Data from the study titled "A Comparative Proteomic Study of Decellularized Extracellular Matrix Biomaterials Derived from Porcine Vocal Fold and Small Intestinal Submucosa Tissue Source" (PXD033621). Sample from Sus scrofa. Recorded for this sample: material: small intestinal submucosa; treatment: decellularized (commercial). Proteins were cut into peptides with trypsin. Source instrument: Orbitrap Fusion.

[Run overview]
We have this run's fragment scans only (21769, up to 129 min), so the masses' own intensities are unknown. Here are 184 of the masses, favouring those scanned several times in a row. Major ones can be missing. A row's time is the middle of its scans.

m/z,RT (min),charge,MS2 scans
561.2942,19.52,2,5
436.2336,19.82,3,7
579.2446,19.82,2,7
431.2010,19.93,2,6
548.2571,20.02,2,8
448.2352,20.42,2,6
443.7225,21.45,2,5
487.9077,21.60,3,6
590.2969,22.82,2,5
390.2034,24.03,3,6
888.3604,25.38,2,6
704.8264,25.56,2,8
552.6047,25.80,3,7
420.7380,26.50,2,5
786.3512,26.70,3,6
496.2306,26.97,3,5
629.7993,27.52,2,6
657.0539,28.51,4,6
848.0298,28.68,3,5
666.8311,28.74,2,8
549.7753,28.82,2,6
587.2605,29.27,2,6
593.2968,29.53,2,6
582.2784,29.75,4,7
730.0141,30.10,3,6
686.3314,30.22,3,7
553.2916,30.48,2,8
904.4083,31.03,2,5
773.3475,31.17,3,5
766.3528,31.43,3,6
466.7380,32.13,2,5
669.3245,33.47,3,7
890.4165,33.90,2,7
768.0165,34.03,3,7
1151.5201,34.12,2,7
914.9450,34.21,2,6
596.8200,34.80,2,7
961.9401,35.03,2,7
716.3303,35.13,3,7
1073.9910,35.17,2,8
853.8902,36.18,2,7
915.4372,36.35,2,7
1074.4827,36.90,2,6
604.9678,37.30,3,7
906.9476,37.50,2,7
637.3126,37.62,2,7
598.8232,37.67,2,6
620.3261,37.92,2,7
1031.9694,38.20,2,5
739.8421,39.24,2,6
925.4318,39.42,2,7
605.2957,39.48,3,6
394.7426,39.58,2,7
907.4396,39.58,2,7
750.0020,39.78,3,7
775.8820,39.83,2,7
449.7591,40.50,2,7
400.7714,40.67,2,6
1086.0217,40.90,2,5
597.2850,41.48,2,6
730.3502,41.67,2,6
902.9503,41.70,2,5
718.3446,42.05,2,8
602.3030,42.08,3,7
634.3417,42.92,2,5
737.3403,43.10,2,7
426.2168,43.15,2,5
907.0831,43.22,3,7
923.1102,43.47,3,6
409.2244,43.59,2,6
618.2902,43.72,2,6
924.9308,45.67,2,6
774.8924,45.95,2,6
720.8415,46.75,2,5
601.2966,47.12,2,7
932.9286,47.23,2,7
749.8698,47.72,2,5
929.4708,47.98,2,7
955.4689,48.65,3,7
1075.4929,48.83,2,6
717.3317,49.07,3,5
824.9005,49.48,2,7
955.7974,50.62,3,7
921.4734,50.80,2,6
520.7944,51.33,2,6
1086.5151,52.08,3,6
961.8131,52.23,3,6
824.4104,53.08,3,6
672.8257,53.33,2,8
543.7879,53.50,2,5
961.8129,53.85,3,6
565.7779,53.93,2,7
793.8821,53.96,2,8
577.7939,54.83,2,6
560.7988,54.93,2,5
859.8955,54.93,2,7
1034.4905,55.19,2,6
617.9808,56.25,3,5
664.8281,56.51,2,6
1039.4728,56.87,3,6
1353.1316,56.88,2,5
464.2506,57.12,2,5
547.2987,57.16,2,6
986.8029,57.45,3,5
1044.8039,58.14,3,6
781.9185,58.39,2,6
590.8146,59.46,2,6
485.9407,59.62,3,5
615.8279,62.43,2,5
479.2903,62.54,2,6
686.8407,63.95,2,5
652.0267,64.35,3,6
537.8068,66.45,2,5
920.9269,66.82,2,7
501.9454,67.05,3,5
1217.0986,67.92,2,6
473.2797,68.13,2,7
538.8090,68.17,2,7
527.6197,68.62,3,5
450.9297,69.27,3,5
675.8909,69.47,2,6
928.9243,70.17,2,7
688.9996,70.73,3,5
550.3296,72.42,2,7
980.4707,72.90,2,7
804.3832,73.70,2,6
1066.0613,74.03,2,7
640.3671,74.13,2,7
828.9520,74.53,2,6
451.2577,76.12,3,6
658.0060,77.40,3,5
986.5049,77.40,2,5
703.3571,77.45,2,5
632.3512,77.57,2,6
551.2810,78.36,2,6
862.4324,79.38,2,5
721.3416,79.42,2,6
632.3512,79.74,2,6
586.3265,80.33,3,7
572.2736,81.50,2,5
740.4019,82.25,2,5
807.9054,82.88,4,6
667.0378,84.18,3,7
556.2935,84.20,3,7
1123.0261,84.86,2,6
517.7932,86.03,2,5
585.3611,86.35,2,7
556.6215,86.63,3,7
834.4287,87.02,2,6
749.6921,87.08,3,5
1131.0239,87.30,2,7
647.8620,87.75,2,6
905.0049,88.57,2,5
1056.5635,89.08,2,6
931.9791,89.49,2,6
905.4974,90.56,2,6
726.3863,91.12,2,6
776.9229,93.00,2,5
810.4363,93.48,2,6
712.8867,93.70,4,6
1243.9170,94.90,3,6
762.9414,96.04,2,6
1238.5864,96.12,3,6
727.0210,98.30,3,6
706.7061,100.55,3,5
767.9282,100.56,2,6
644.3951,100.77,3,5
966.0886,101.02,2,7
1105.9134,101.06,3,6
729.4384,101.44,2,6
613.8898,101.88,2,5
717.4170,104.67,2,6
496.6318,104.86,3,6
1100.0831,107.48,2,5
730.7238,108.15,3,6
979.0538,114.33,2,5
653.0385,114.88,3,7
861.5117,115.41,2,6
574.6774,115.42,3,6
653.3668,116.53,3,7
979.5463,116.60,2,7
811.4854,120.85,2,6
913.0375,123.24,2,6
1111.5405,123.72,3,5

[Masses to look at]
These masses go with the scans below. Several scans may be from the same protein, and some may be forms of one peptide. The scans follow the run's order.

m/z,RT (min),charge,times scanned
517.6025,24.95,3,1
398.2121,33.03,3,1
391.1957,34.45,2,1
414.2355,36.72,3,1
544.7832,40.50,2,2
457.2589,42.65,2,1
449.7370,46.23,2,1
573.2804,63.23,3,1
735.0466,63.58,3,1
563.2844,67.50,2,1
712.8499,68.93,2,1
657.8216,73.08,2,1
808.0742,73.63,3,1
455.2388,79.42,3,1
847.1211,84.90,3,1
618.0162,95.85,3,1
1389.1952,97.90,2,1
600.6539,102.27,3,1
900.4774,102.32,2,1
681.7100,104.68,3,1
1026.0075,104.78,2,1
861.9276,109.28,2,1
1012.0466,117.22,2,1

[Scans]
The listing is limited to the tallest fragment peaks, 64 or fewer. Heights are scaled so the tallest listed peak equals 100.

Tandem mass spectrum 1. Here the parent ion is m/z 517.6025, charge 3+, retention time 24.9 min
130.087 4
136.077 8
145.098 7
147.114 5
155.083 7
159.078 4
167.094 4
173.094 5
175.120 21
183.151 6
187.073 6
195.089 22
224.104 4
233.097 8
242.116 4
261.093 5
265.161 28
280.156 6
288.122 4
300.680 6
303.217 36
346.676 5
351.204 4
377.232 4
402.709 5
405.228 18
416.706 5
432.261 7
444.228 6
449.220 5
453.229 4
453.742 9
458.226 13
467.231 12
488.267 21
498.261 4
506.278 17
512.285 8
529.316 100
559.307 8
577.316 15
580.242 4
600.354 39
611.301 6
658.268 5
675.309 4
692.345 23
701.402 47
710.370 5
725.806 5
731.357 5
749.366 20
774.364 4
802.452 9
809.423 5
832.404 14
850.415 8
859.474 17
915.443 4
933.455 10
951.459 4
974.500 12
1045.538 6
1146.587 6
Suggested sequence: HGPLTADGTTAPEKR
Probability: 0.99
Peak labels: 145.098 TA-CO internal | 155.083 GP internal | 159.078 GT internal | 167.094 a2 | 173.094 TA internal | 175.120 y1 | 187.073 AD internal | 195.089 b2 | 265.161 y4^2 | 280.156 b6-H2O^2 | 288.122 TAD internal | 300.680 y5^2 | 303.217 y2 | 346.676 b7^2 | 351.204 y6^2 | 377.232 a4 | 405.228 b4 | 416.706 b9-H2O^2 | 432.261 y3 | 467.231 b10-H2O^2 | 488.267 b5-H2O | 498.261 PLTAD internal | 506.278 b5 | 512.285 y4-NH3 | 529.316 y4 | 559.307 b6-H2O | 577.316 b6 | 600.354 y5 | 692.345 b7 | 701.402 y6 | 731.357 b8-H2O | 749.366 b8 | 802.452 y7 | 832.404 b9-H2O | 850.415 b9 | 859.474 y8 | 933.455 b10-H2O | 951.459 b10 | 974.500 y9 | 1045.538 y10 | 1146.587 y11

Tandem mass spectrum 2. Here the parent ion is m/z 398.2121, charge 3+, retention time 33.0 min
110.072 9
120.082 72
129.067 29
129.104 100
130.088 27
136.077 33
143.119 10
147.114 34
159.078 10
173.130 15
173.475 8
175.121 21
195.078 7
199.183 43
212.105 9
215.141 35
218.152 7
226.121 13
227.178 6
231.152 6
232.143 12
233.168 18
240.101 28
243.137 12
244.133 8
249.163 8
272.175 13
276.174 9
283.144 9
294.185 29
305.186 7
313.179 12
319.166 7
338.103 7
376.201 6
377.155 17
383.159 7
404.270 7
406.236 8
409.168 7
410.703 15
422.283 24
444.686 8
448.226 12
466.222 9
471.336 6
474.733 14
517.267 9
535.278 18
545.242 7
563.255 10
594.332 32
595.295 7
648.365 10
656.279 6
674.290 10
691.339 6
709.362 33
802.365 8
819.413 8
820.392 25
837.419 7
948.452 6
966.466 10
Suggested sequence: IIEQDGDKFK
Probability: 0.99
Peak labels: 120.082 Imm-F | 129.104 y1-H2O | 130.088 y1-NH3 | 147.114 y1 | 199.183 a2 | 227.178 b2 | 276.174 y2-H2O | 294.185 y2 | 404.270 y3-H2O | 410.703 y7-NH3^2 | 422.283 y3 | 448.226 GDKF internal | 474.733 y8-H2O^2 | 594.332 y5 | 709.362 y6 | 819.413 y7-H2O | 820.392 y7-NH3 | 837.419 y7 | 948.452 y8-H2O | 966.466 y8

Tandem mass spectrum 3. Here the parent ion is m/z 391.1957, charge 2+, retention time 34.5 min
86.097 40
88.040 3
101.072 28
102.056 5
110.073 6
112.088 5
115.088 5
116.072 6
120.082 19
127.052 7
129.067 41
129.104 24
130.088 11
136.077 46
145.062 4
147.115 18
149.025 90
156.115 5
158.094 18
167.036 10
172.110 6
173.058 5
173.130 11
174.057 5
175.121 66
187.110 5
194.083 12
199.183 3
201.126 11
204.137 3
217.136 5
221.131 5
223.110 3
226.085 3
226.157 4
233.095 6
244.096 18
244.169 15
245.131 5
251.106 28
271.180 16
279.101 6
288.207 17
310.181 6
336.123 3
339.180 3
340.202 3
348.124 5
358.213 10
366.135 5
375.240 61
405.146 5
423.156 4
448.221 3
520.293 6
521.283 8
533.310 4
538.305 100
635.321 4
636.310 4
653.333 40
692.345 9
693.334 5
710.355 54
Suggested sequence: AGDYSLR
Probability: 0.95
Peak labels: 86.097 Imm-L/I | 88.040 Imm-D | 101.072 a2 | 112.088 Imm-R-NH3 | 129.067 b2 | 136.077 Imm-Y | 145.062 GD-CO internal | 158.094 y1-NH3 | 173.058 GD internal | 173.130 SL-CO internal | 175.121 y1 | 201.126 SL internal | 223.110 YS-CO internal | 226.085 b3-H2O | 233.095 YS-H2O internal | 244.096 b3 | 251.106 YS internal | 271.180 y2-NH3 | 279.101 DY internal | 288.207 y2 | 336.123 GDY internal | 348.124 DYS-H2O internal | 358.213 y3-NH3 | 366.135 DYS internal | 375.240 y3 | 423.156 GDYS internal | 520.293 y4-H2O | 521.283 y4-NH3 | 538.305 y4 | 635.321 y5-H2O | 636.310 y5-NH3 | 653.333 y5 | 692.345 y6-H2O | 693.334 y6-NH3 | 710.355 y6

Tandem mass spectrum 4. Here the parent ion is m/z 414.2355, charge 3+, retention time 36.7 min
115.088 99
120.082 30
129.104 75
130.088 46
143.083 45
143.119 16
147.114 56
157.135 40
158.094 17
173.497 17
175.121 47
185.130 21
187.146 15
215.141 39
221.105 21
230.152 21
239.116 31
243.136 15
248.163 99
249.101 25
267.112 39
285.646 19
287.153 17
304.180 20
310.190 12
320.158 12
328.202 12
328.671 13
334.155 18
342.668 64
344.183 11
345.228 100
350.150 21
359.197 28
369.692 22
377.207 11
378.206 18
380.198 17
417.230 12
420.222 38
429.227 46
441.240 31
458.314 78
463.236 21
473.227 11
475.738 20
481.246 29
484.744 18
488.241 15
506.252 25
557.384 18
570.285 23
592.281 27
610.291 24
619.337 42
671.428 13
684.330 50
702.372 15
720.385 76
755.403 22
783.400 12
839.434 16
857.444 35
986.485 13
Suggested sequence: FRHENVIGIR
Probability: 0.99
Peak labels: 120.082 Imm-F | 158.094 y1-NH3 | 175.121 y1 | 285.646 b4^2 | 287.153 b2-NH3 | 304.180 b2 | 328.202 y3-NH3 | 334.155 b5-NH3^2 | 342.668 b5^2 | 345.228 y3 | 441.240 b3 | 458.314 y4 | 557.384 y5 | 570.285 b4 | 671.428 y6 | 684.330 b5 | 755.403 a6 | 783.400 b6
Probably co-isolated: AALEHTLEETK, charge 3, m/z 414.55; its peaks: 143.083 b2 | 147.114 y1 | 248.163 y2 | 377.207 y3 | 506.252 y4 | 619.337 y5 | 720.385 y6 | 857.444 y7 | 986.485 y8

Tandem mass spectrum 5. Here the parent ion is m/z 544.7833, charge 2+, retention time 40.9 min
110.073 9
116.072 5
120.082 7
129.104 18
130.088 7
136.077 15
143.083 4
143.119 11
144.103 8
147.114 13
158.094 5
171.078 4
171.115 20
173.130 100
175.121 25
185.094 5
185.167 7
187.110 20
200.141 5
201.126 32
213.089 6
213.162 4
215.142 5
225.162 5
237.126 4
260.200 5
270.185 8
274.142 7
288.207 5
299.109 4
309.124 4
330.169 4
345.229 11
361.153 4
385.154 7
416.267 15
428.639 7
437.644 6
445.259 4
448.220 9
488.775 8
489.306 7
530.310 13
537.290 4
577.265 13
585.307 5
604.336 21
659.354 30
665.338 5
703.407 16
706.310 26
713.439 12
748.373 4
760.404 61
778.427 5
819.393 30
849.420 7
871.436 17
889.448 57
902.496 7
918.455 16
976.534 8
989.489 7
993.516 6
Suggested sequence: VAVLEESGER
Probability: 0.99
Peak labels: 143.119 a2 | 158.094 y1-NH3 | 171.115 b2 | 175.121 y1 | 270.185 b3 | 448.220 y4 | 577.265 y5 | 706.310 y6 | 819.393 y7 | 918.455 y8 | 989.489 y9

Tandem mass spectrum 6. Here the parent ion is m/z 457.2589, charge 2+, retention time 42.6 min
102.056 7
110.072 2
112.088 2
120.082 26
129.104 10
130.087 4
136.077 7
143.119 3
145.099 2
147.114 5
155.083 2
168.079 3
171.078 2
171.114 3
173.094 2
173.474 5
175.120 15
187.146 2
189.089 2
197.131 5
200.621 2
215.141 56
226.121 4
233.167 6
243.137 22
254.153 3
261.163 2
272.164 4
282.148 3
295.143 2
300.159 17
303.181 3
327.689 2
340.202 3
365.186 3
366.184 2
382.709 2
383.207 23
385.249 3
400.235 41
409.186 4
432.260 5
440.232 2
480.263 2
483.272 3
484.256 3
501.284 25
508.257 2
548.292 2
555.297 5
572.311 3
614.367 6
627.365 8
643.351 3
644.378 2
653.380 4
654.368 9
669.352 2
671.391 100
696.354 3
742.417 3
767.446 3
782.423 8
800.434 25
Suggested sequence: LEGLTPGAR
Probability: 0.99
Peak labels: 102.056 Imm-E | 112.088 Imm-R-NH3 | 143.119 GL-CO internal | 155.083 PG internal | 171.114 GL internal | 175.120 y1 | 200.621 y4^2 | 215.141 a2 | 226.121 PGA internal | 243.137 b2 | 272.164 a3 | 282.148 b3-H2O | 300.159 b3 | 303.181 y3 | 327.689 y7-NH3^2 | 383.207 y4-NH3 | 400.235 y4 | 483.272 y5-H2O | 484.256 y5-NH3 | 501.284 y5 | 614.367 y6 | 653.380 y7-H2O | 654.368 y7-NH3 | 671.391 y7 | 782.423 y8-H2O | 800.434 y8

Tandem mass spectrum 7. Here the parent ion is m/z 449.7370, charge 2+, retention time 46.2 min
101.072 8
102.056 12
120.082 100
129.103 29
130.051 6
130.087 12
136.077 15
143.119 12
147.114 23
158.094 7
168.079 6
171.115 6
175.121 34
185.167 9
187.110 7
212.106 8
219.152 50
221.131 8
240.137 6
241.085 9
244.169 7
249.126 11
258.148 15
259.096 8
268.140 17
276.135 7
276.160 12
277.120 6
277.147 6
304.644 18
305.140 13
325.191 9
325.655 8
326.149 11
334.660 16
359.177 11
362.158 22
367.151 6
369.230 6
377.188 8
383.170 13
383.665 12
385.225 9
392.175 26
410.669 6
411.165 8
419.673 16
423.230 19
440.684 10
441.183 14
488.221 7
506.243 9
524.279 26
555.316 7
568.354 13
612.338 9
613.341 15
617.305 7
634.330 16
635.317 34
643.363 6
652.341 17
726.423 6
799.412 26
Suggested sequence: VFQTFEK
Probability: 0.99
Peak labels: 101.072 Imm-Q | 102.056 Imm-E | 120.082 Imm-F | 129.103 y1-H2O | 130.087 y1-NH3 | 147.114 y1 | 219.152 a2 | 258.148 y2-H2O | 276.160 y2 | 359.177 FQT-H2O internal | 377.188 FQT internal | 423.230 y3 | 524.279 y4 | 634.330 y5-H2O | 635.317 y5-NH3 | 652.341 y5 | 799.412 y6

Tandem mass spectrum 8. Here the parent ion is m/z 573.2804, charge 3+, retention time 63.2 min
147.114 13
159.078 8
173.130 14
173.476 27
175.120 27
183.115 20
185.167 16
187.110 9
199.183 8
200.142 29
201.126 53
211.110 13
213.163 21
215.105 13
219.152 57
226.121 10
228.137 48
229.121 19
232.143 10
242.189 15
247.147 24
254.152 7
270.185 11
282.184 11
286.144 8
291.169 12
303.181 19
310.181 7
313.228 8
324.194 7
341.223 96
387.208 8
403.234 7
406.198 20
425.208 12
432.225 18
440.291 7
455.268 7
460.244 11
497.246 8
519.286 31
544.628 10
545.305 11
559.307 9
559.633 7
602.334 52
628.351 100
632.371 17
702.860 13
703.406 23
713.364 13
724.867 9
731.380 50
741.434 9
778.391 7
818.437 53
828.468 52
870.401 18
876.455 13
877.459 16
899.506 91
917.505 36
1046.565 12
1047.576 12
Suggested sequence: VGGEESEVTVEGLEAGR
Probability: 0.90
Peak labels: 175.120 y1 | 232.143 y2 | 303.181 y3 | 432.225 y4 | 545.305 y5 | 602.334 y6 | 713.364 y7-H2O | 731.380 y7 | 870.401 b9-H2O
Probably co-isolated: VFASLPQVER, charge 2, m/z 573.32; its peaks: 247.147 b2 | 403.234 y3 | 628.351 y5 | 741.434 y6 | 828.468 y7 | 899.506 y8

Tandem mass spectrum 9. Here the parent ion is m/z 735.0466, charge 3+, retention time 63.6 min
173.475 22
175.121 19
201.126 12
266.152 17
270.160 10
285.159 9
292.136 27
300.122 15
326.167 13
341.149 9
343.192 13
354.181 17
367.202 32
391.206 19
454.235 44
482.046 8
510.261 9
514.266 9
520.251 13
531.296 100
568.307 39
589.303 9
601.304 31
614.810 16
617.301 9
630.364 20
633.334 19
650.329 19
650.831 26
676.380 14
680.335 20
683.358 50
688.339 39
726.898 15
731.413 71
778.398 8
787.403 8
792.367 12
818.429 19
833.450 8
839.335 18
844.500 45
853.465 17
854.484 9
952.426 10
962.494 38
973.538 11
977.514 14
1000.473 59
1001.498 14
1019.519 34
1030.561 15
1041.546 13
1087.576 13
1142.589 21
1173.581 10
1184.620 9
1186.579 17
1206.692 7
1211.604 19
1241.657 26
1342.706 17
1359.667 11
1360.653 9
Suggested sequence: WRPQPPAEGPGGELTVPGTTR
Probability: 0.99
Peak labels: 175.121 y1 | 201.126 TV internal | 266.152 y5^2 | 326.167 b2-NH3 | 341.149 EGPG internal | 343.192 b2 | 454.235 PGGEL internal | 510.261 b9^2 | 514.266 y5-NH3 | 531.296 y5 | 568.307 b4 | 630.364 y6 | 680.335 b13^2 | 731.413 y7 | 778.398 b15-H2O^2 | 787.403 b15^2 | 818.429 y17^2 | 833.450 b7 | 844.500 y8 | 962.494 b8 | 973.538 y9 | 1001.498 b9-H2O | 1019.519 b9 | 1030.561 y10 | 1087.576 y11 | 1173.581 b11 | 1184.620 y12 | 1241.657 y13 | 1359.667 b13

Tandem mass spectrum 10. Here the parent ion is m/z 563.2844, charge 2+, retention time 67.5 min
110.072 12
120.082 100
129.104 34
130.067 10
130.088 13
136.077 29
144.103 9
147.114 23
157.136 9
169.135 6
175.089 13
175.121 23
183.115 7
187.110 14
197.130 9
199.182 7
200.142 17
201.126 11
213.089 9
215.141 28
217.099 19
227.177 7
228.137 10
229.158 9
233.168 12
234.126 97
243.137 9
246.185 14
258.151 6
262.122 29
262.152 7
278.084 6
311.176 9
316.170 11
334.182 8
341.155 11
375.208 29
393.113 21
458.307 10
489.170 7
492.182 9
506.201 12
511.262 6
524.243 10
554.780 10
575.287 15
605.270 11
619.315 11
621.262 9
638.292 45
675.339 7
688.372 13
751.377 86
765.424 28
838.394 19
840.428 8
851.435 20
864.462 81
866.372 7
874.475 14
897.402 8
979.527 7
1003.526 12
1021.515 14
Suggested sequence: NFLLNM[Dioxidation]DVK
Probability: 0.85
Peak labels: 120.082 Imm-F | 129.104 y1-H2O | 130.088 y1-NH3 | 147.114 y1 | 199.182 LL-CO internal | 200.142 LN-CO internal | 227.177 LL internal | 228.137 LN internal | 229.158 y2-NH3 | 234.126 a2 | 246.185 y2 | 262.122 b2 | 278.084 NM[Dioxidation] internal | 375.208 b3 | 393.113 NM[Dioxidation]D internal | 492.182 NM[Dioxidation]DV internal | 506.201 LNM[Dioxidation]D internal | 524.243 y4 | 554.780 p-NH3^2 | 621.262 y5-NH3 | 638.292 y5 | 751.377 y6 | 864.462 y7

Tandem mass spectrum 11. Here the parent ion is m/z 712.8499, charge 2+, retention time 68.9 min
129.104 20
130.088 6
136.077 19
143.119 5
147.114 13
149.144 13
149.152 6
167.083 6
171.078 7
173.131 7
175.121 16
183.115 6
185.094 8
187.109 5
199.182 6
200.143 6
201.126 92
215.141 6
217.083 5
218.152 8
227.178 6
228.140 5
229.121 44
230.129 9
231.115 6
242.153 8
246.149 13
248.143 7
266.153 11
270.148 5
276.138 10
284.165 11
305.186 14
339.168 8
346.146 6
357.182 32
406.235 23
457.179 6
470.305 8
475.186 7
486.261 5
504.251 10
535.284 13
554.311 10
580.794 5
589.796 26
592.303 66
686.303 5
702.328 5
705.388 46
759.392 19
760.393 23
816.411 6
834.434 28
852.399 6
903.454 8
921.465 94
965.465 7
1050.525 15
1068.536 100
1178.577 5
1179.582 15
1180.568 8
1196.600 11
Suggested sequence: DLQFSEIGETSAK
Probability: 0.99
Peak labels: 129.104 y1-H2O | 130.088 y1-NH3 | 147.114 y1 | 200.143 y2-H2O | 201.126 a2 | 217.083 SE internal | 218.152 y2 | 229.121 b2 | 242.153 LQ internal | 248.143 QF-CO internal | 276.138 QF internal | 305.186 y3 | 339.168 b3-H2O | 357.182 b3 | 406.235 y4 | 504.251 b4 | 535.284 y5 | 589.796 y11-H2O^2 | 592.303 y6 | 705.388 y7 | 834.434 y8 | 903.454 y9-H2O | 921.465 y9 | 1050.525 y10-H2O | 1068.536 y10 | 1178.577 y11-H2O | 1196.600 y11

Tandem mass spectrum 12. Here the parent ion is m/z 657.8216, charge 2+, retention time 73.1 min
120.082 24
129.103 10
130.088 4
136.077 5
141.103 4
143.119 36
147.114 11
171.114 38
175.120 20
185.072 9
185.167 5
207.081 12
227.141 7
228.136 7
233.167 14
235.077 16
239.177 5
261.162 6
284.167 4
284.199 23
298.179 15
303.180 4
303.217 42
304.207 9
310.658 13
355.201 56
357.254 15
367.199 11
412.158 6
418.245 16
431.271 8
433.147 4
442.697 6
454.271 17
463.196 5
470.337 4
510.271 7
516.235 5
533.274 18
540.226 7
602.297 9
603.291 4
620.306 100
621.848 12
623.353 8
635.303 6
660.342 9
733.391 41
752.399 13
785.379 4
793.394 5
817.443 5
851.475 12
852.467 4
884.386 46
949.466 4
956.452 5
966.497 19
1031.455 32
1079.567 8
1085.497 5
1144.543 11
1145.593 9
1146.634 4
Suggested sequence: AVLFC[Trioxidation]LSDDKR
Probability: 0.90
Peak labels: 120.082 Imm-F | 143.119 a2 | 171.114 b2 | 175.120 y1 | 233.167 LF-CO internal | 261.162 LF internal | 284.199 b3 | 303.217 y2 | 310.658 y5^2 | 367.199 y6^2 | 412.158 LFC[Trioxidation] internal | 418.245 y3 | 431.271 b4 | 442.697 y7^2 | 516.235 y8^2 | 533.274 y4 | 602.297 y5-H2O | 620.306 y5 | 733.391 y6 | 884.386 y7 | 1031.455 y8 | 1144.543 y9

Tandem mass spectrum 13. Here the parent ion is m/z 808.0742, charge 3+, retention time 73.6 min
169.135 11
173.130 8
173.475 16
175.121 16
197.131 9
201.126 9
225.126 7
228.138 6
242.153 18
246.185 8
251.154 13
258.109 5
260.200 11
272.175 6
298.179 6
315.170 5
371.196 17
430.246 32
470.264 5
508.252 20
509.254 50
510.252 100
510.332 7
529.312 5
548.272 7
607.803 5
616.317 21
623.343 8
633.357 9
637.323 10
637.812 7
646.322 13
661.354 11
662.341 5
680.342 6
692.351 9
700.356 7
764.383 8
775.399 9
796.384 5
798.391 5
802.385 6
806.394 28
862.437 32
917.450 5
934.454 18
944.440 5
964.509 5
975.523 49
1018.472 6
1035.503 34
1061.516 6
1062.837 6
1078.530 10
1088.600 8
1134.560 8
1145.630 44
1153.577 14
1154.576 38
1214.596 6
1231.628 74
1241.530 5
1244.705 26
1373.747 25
Suggested sequence: LSNSAYQSINIPVTQNM[Dioxidation]VPSAR
Probability: 0.90
Peak labels: 173.130 a2 | 175.121 y1 | 201.126 b2 | 298.179 PVT internal | 315.170 b3 | 430.246 y4 | 509.254 y9-H2O^2 | 529.312 y5 | 607.803 y11-NH3^2 | 616.317 y11^2 | 692.351 y6 | 806.394 y7 | 934.454 y8 | 1018.472 y9-NH3 | 1035.503 y9 | 1078.530 b10 | 1214.596 y11-NH3 | 1231.628 y11

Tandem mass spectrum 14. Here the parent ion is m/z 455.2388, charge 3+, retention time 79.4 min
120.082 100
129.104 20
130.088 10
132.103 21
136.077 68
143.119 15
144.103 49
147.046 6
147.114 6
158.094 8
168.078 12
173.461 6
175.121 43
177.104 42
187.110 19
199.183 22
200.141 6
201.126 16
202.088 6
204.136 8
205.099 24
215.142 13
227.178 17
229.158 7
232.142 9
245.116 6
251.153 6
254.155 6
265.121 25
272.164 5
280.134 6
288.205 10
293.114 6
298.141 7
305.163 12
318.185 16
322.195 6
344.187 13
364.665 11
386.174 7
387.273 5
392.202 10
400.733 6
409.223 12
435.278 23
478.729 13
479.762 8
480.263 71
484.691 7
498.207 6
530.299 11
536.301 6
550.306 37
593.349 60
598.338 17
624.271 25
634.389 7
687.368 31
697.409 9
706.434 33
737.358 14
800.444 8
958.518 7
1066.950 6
Suggested sequence: YELGTIHN[Deamidated]LFR
Probability: 0.99
Peak labels: 120.082 Imm-F | 136.077 Imm-Y | 158.094 y1-NH3 | 175.121 y1 | 254.155 LGT-H2O internal | 265.121 a2 | 272.164 LGT internal | 293.114 b2 | 305.163 y2-NH3 | 322.195 y2 | 344.187 y5^2 | 400.733 y6^2 | 409.223 GTIH internal | 435.278 y3 | 479.762 y8^2 | 536.301 y9^2 | 550.306 y4 | 687.368 y5 | 800.444 y6 | 958.518 y8

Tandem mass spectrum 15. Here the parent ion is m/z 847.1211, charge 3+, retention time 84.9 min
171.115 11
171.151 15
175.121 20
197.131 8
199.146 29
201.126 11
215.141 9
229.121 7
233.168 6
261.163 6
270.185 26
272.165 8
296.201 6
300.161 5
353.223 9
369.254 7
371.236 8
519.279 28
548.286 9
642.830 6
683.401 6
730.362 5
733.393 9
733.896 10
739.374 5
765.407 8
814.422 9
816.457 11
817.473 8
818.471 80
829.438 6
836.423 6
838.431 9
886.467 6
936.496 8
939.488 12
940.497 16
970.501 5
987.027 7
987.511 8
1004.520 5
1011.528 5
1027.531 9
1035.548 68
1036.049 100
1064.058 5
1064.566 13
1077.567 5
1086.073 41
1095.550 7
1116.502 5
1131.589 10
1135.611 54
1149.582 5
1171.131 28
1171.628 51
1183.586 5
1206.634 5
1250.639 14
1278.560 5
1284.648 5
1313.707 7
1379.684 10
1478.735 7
Suggested sequence: VVAVTPTTLELNW[Dioxidation]LRPQAEVDR
Probability: 0.35
Peak labels: 171.151 a2 | 175.121 y1 | 199.146 b2 | 270.185 b3 | 272.165 AVT internal | 300.161 TPT internal | 369.254 b4 | 371.236 VAVT internal | 642.830 y10-NH3^2 | 814.422 y7 | 829.438 y13^2 | 936.496 y15^2 | 987.027 y16^2 | 1035.548 y17^2 | 1036.049 y17^2 iso1 | 1077.567 y18-NH3^2 | 1086.073 y18^2 | 1135.611 y19^2 | 1171.131 y20^2 | 1171.628 y20^2 iso1 | 1284.648 y10-NH3

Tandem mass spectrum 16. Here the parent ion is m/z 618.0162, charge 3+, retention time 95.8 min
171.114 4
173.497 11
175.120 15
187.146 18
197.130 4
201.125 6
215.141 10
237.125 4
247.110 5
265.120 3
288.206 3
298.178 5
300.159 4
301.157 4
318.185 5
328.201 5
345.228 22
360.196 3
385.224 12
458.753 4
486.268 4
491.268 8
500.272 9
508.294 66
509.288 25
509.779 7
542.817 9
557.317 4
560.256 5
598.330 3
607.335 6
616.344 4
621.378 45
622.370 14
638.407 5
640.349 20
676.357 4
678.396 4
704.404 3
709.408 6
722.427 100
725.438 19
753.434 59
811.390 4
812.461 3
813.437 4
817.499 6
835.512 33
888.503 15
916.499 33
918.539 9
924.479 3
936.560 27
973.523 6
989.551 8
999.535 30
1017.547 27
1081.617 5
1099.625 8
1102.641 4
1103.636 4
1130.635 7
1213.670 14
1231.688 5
Suggested sequence: DLRPGTLYTLTLYGLR
Probability: 0.99
Peak labels: 171.114 GL internal | 175.120 y1 | 187.146 TL-CO internal | 197.130 TL-H2O internal | 201.125 a2 | 215.141 TL internal | 237.125 YT-CO internal | 247.110 YT-H2O internal | 265.120 YT internal | 288.206 y2 | 328.201 y3-NH3 | 345.228 y3 | 385.224 b3 | 458.753 b8^2 | 491.268 y4-NH3 | 500.272 b9-H2O^2 | 508.294 y4 | 607.335 b11-H2O^2 | 616.344 b11^2 | 621.378 y5 | 640.349 b6 | 722.427 y6 | 725.438 a7 | 753.434 b7 | 817.499 y7-H2O | 835.512 y7 | 888.503 a8 | 916.499 b8 | 936.560 y8 | 989.551 a9 | 999.535 b9-H2O | 1017.547 b9 | 1081.617 y9-H2O | 1099.625 y9 | 1102.641 a10 | 1103.636 a10 iso1 | 1130.635 b10 | 1213.670 b11-H2O | 1231.688 b11

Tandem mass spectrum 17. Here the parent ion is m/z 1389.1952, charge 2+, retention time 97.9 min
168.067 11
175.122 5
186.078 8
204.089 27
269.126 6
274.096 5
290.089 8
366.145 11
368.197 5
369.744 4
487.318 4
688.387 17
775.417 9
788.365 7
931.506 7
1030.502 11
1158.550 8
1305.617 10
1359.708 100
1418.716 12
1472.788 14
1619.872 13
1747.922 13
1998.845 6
Suggested sequence: APGNVDAYEIQFIPTTEGVSPPFTAR
Probability: 0.90
Peak labels: 175.122 y1 | 269.126 PGN internal | 368.197 PGNV internal | 688.387 y6 | 775.417 y7 | 788.365 b8 | 931.506 y9 | 1030.502 b10 | 1158.550 b11 | 1305.617 b12 | 1359.708 y13 | 1418.716 b13 | 1472.788 y14 | 1619.872 y15 | 1747.922 y16

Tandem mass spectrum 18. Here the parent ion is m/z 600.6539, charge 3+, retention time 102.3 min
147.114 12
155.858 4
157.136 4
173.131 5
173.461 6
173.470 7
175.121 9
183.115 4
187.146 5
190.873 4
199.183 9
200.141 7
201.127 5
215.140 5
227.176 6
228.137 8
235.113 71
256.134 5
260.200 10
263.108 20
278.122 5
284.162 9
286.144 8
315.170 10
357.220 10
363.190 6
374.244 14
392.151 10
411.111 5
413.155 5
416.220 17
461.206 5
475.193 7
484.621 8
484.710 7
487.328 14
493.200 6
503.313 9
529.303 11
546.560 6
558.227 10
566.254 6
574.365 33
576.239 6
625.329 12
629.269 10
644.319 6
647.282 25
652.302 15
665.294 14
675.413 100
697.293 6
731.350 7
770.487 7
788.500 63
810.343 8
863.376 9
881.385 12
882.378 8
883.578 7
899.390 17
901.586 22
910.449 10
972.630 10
Suggested sequence: M[Dioxidation]VETTAYALLTSLNLK
Probability: 0.90
Peak labels: 147.114 y1 | 173.131 SL-CO internal | 183.115 SL-H2O internal | 187.146 LT-CO internal | 199.183 LL-CO internal | 200.141 LN-CO internal | 201.127 SL internal | 215.140 LT internal | 227.176 LL internal | 228.137 LN internal | 235.113 a2 | 260.200 y2 | 263.108 b2 | 315.170 SLN internal | 357.220 y3-NH3 | 374.244 y3 | 392.151 b3 | 416.220 TSLN internal | 475.193 b4-H2O | 487.328 y4 | 493.200 b4 | 574.365 y5 | 576.239 b5-H2O | 647.282 b6-H2O | 665.294 b6 | 675.413 y6 | 770.487 y7-H2O | 788.500 y7 | 810.343 b7-H2O | 881.385 b8-H2O | 883.578 y8-H2O | 899.390 b8 | 901.586 y8 | 972.630 y9

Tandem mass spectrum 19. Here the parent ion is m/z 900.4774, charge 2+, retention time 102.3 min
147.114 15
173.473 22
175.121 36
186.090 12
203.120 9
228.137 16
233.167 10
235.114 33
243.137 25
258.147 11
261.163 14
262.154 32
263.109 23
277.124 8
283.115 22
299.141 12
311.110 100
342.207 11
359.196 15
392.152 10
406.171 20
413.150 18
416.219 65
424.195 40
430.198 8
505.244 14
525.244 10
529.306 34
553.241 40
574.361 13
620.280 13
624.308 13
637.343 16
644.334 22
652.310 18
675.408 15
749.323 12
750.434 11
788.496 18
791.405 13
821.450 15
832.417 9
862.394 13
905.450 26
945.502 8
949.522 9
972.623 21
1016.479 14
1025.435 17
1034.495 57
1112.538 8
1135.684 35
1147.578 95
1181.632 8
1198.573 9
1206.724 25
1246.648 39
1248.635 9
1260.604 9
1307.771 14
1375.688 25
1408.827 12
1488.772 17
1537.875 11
The same neutral mass as scan 18, in a different charge state and at about the same time. Recurring here: that scan's b2, b3, y1, y5, y6, y7 and y9.
Suggested sequence: M[Dioxidation]VETTAYALLTSLNLK
Probability: 0.80
Peak labels: 147.114 y1 | 235.114 a2 | 263.109 b2 | 392.152 b3 | 574.361 y5 | 675.408 y6 | 788.496 y7 | 972.623 y9 | 1135.684 y10 | 1206.724 y11 | 1307.771 y12 | 1408.827 y13 | 1537.875 y14

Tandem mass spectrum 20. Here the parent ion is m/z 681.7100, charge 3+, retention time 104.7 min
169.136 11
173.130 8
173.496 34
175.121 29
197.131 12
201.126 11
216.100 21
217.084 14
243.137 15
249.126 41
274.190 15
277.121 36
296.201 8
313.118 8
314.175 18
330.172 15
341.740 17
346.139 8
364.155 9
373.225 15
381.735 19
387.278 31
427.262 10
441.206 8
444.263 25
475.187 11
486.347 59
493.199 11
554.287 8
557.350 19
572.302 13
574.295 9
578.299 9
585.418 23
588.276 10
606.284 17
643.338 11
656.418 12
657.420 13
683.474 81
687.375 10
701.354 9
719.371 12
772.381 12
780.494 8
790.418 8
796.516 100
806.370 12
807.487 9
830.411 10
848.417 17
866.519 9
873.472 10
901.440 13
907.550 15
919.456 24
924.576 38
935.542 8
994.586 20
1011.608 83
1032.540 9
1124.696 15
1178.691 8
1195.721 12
Suggested sequence: FESEILEAISQNPVVIVR
Probability: 0.99
Peak labels: 169.136 PV-CO internal | 173.130 IS-CO internal | 175.121 y1 | 197.131 PV internal | 201.126 IS internal | 216.100 SQ internal | 217.084 ES internal | 243.137 EI internal | 249.126 a2 | 274.190 y2 | 277.121 b2 | 296.201 PVV internal | 314.175 LEA internal | 330.172 SEI internal | 341.740 y6^2 | 364.155 b3 | 387.278 y3 | 427.262 ILEA internal | 475.187 b4-H2O | 486.347 y4 | 493.199 b4 | 585.418 y5 | 588.276 b5-H2O | 606.284 b5 | 701.354 b6-H2O | 719.371 b6 | 796.516 y7 | 830.411 b7-H2O | 848.417 b7 | 901.440 b8-H2O | 907.550 y8-NH3 | 919.456 b8 | 924.576 y8 | 994.586 y9-NH3 | 1011.608 y9 | 1032.540 b9 | 1124.696 y10

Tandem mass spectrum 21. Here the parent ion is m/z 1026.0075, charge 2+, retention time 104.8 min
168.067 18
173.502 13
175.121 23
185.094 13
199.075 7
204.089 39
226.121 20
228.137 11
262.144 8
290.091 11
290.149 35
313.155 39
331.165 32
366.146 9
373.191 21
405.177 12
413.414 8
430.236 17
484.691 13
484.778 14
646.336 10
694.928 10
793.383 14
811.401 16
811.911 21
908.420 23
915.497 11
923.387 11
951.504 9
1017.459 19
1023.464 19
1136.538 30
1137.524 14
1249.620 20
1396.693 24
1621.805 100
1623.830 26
Suggested sequence: TTQVPQFILDDFIQN[Deamidated]DR
Probability: 0.99
Peak labels: 175.121 y1 | 185.094 b2-H2O | 226.121 PQ internal | 228.137 QV internal | 290.149 y2 | 313.155 b3-H2O | 331.165 b3 | 373.191 PQF internal | 405.177 y3 | 430.236 b4 | 811.401 y13^2 | 908.420 y7 | 915.497 b8 | 1136.538 y9 | 1249.620 y10 | 1396.693 y11 | 1621.805 y13

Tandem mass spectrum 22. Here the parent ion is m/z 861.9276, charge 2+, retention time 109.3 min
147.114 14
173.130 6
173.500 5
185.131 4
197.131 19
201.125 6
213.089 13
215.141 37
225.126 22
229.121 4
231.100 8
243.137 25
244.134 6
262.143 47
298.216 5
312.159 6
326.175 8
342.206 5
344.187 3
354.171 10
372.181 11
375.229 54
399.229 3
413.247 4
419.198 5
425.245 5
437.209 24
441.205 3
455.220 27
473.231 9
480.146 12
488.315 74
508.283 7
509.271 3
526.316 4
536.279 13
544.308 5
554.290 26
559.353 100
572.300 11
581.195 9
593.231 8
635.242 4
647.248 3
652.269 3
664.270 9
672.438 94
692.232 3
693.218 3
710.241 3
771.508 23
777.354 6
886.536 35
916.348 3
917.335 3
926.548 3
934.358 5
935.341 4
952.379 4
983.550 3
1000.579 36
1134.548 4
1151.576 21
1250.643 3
Suggested sequence: ELETVC[Trioxidation]NDVLALLDK
Probability: 0.90
Peak labels: 147.114 y1 | 173.130 TV-CO internal | 185.131 LA internal | 201.125 TV internal | 213.089 ET-H2O internal | 215.141 a2 | 225.126 b2-H2O | 229.121 LD internal | 231.100 ET internal | 243.137 b2 | 244.134 y2-H2O | 262.143 y2 | 298.216 LAL internal | 342.206 LLD internal | 344.187 a3 | 354.171 b3-H2O | 372.181 b3 | 375.229 y3 | 399.229 DVLA internal | 413.247 ALLD internal | 455.220 b4-H2O | 473.231 b4 | 480.146 VC[Trioxidation]ND internal | 488.315 y4 | 544.308 a5 | 554.290 b5-H2O | 559.353 y5 | 572.300 b5 | 672.438 y6 | 771.508 y7 | 886.536 y8 | 934.358 b8-H2O | 935.341 b8-NH3 | 983.550 y9-NH3 | 1000.579 y9 | 1134.548 y10-NH3 | 1151.576 y10 | 1250.643 y11

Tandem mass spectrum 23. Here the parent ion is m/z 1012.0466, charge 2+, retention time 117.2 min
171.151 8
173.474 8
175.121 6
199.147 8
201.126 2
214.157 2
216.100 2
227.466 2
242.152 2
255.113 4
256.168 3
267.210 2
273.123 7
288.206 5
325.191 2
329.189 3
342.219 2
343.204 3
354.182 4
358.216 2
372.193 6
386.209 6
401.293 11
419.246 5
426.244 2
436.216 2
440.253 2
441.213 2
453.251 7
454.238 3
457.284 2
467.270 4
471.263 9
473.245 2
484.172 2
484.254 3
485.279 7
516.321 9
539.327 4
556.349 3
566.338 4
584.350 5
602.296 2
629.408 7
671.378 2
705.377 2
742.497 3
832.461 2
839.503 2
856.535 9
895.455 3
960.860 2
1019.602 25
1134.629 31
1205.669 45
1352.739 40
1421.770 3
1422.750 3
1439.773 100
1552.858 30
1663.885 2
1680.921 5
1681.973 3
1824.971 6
Suggested sequence: VVGSQISFADYNLLDLLR
Probability: 0.99
Peak labels: 171.151 a2 | 175.121 y1 | 199.147 b2 | 201.126 IS internal | 214.157 QI-CO internal | 216.100 SQ internal | 242.152 QI internal | 255.113 GSQ-H2O internal | 256.168 b3 | 273.123 GSQ internal | 288.206 y2 | 325.191 b4-H2O | 343.204 b4 | 372.193 VGSQ internal | 386.209 GSQI internal | 401.293 y3 | 453.251 b5-H2O | 454.238 b5-NH3 | 471.263 b5 | 516.321 y4 | 556.349 a6 | 566.338 b6-H2O | 584.350 b6 | 629.408 y5 | 671.378 b7 | 742.497 y6 | 839.503 y7-NH3 | 856.535 y7 | 1019.602 y8 | 1134.629 y9 | 1205.669 y10 | 1352.739 y11 | 1421.770 y12-H2O | 1422.750 y12-NH3 | 1439.773 y12 | 1552.858 y13 | 1663.885 y14-NH3 | 1680.921 y14 | 1824.971 y16

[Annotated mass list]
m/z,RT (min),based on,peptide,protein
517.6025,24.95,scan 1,HGPLTADGTTAPEKR,Tenascin-X (A0A8D1Y3U0)
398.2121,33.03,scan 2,IIEQDGDKFK,RBP2
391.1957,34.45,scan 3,AGDYSLR,Tenascin-X (A0A8D1Y3U0)
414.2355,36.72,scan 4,FRHENVIGIR,MAPK3
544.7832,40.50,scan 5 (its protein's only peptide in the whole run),VAVLEESGER,NudC domain-containing protein 3 (A0A8D1UJJ7) (rests on one peptide)
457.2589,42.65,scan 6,LEGLTPGAR,Tenascin-X (A0A8D1Y3U0)
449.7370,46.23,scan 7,VFQTFEK,Complement component C5 (Q6VPV1)
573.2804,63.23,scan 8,VGGEESEVTVEGLEAGR,Tenascin-X (A0A8D1Y3U0)
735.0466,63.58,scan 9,WRPQPPAEGPGGELTVPGTTR,Tenascin-X (A0A8D1Y3U0)
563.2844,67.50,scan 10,NFLLNM[Dioxidation]DVK,Complement component C5 (Q6VPV1)
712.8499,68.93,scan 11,DLQFSEIGETSAK,Tenascin-X (A0A8D1Y3U0)
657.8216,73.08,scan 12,AVLFC[Trioxidation]LSDDKR,CFL2
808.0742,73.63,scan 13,LSNSAYQSINIPVTQNM[Dioxidation]VPSAR,Complement component C5 (Q6VPV1)
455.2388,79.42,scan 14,YELGTIHN[Deamidated]LFR,SERPIND1
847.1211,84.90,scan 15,VVAVTPTTLELNW[Dioxidation]LRPQAEVDR (only a guess),"Tenascin-X (A0A8D1Y3U0), if the peptide is right"
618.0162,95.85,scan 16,DLRPGTLYTLTLYGLR,Tenascin-X (A0A8D1Y3U0)
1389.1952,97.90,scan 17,APGNVDAYEIQFIPTTEGVSPPFTAR,Tenascin-X (A0A8D1Y3U0)
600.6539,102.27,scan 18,M[Dioxidation]VETTAYALLTSLNLK,Complement component C5 (Q6VPV1)
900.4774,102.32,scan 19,M[Dioxidation]VETTAYALLTSLNLK (uncertain),"Complement component C5 (Q6VPV1), if the peptide is right"
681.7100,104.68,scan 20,FESEILEAISQNPVVIVR,DHX9
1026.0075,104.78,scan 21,TTQVPQFILDDFIQN[Deamidated]DR,DHX9
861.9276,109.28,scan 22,ELETVC[Trioxidation]NDVLALLDK,YWHAH
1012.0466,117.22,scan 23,VVGSQISFADYNLLDLLR,GSTP1

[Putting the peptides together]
- Scans 1, 3, 6, 8, 9, 11, 16 and 17: 8 peptides of Tenascin-X (A0A8D1Y3U0). These scans cover residues 765-790, 1118-1138, 1482-1496, 1674-1690, 3555-3570, 3594-3606, 3645-3653 and 3946-3952 of its 4077 residues. Scan 15 may belong here too.
- Scans 7, 10, 13 and 18: 4 peptides of Complement component C5 (Q6VPV1). These scans cover residues 518-539, 623-629, 1247-1262 and 1306-1314 of its 1677 residues. Scan 19 may belong here too.
- Scans 20 and 21: 2 peptides of ATP-dependent RNA helicase A (DHX9, A0A8D1SV51). These scans cover residues 389-406 and 414-430 of its 1408 residues.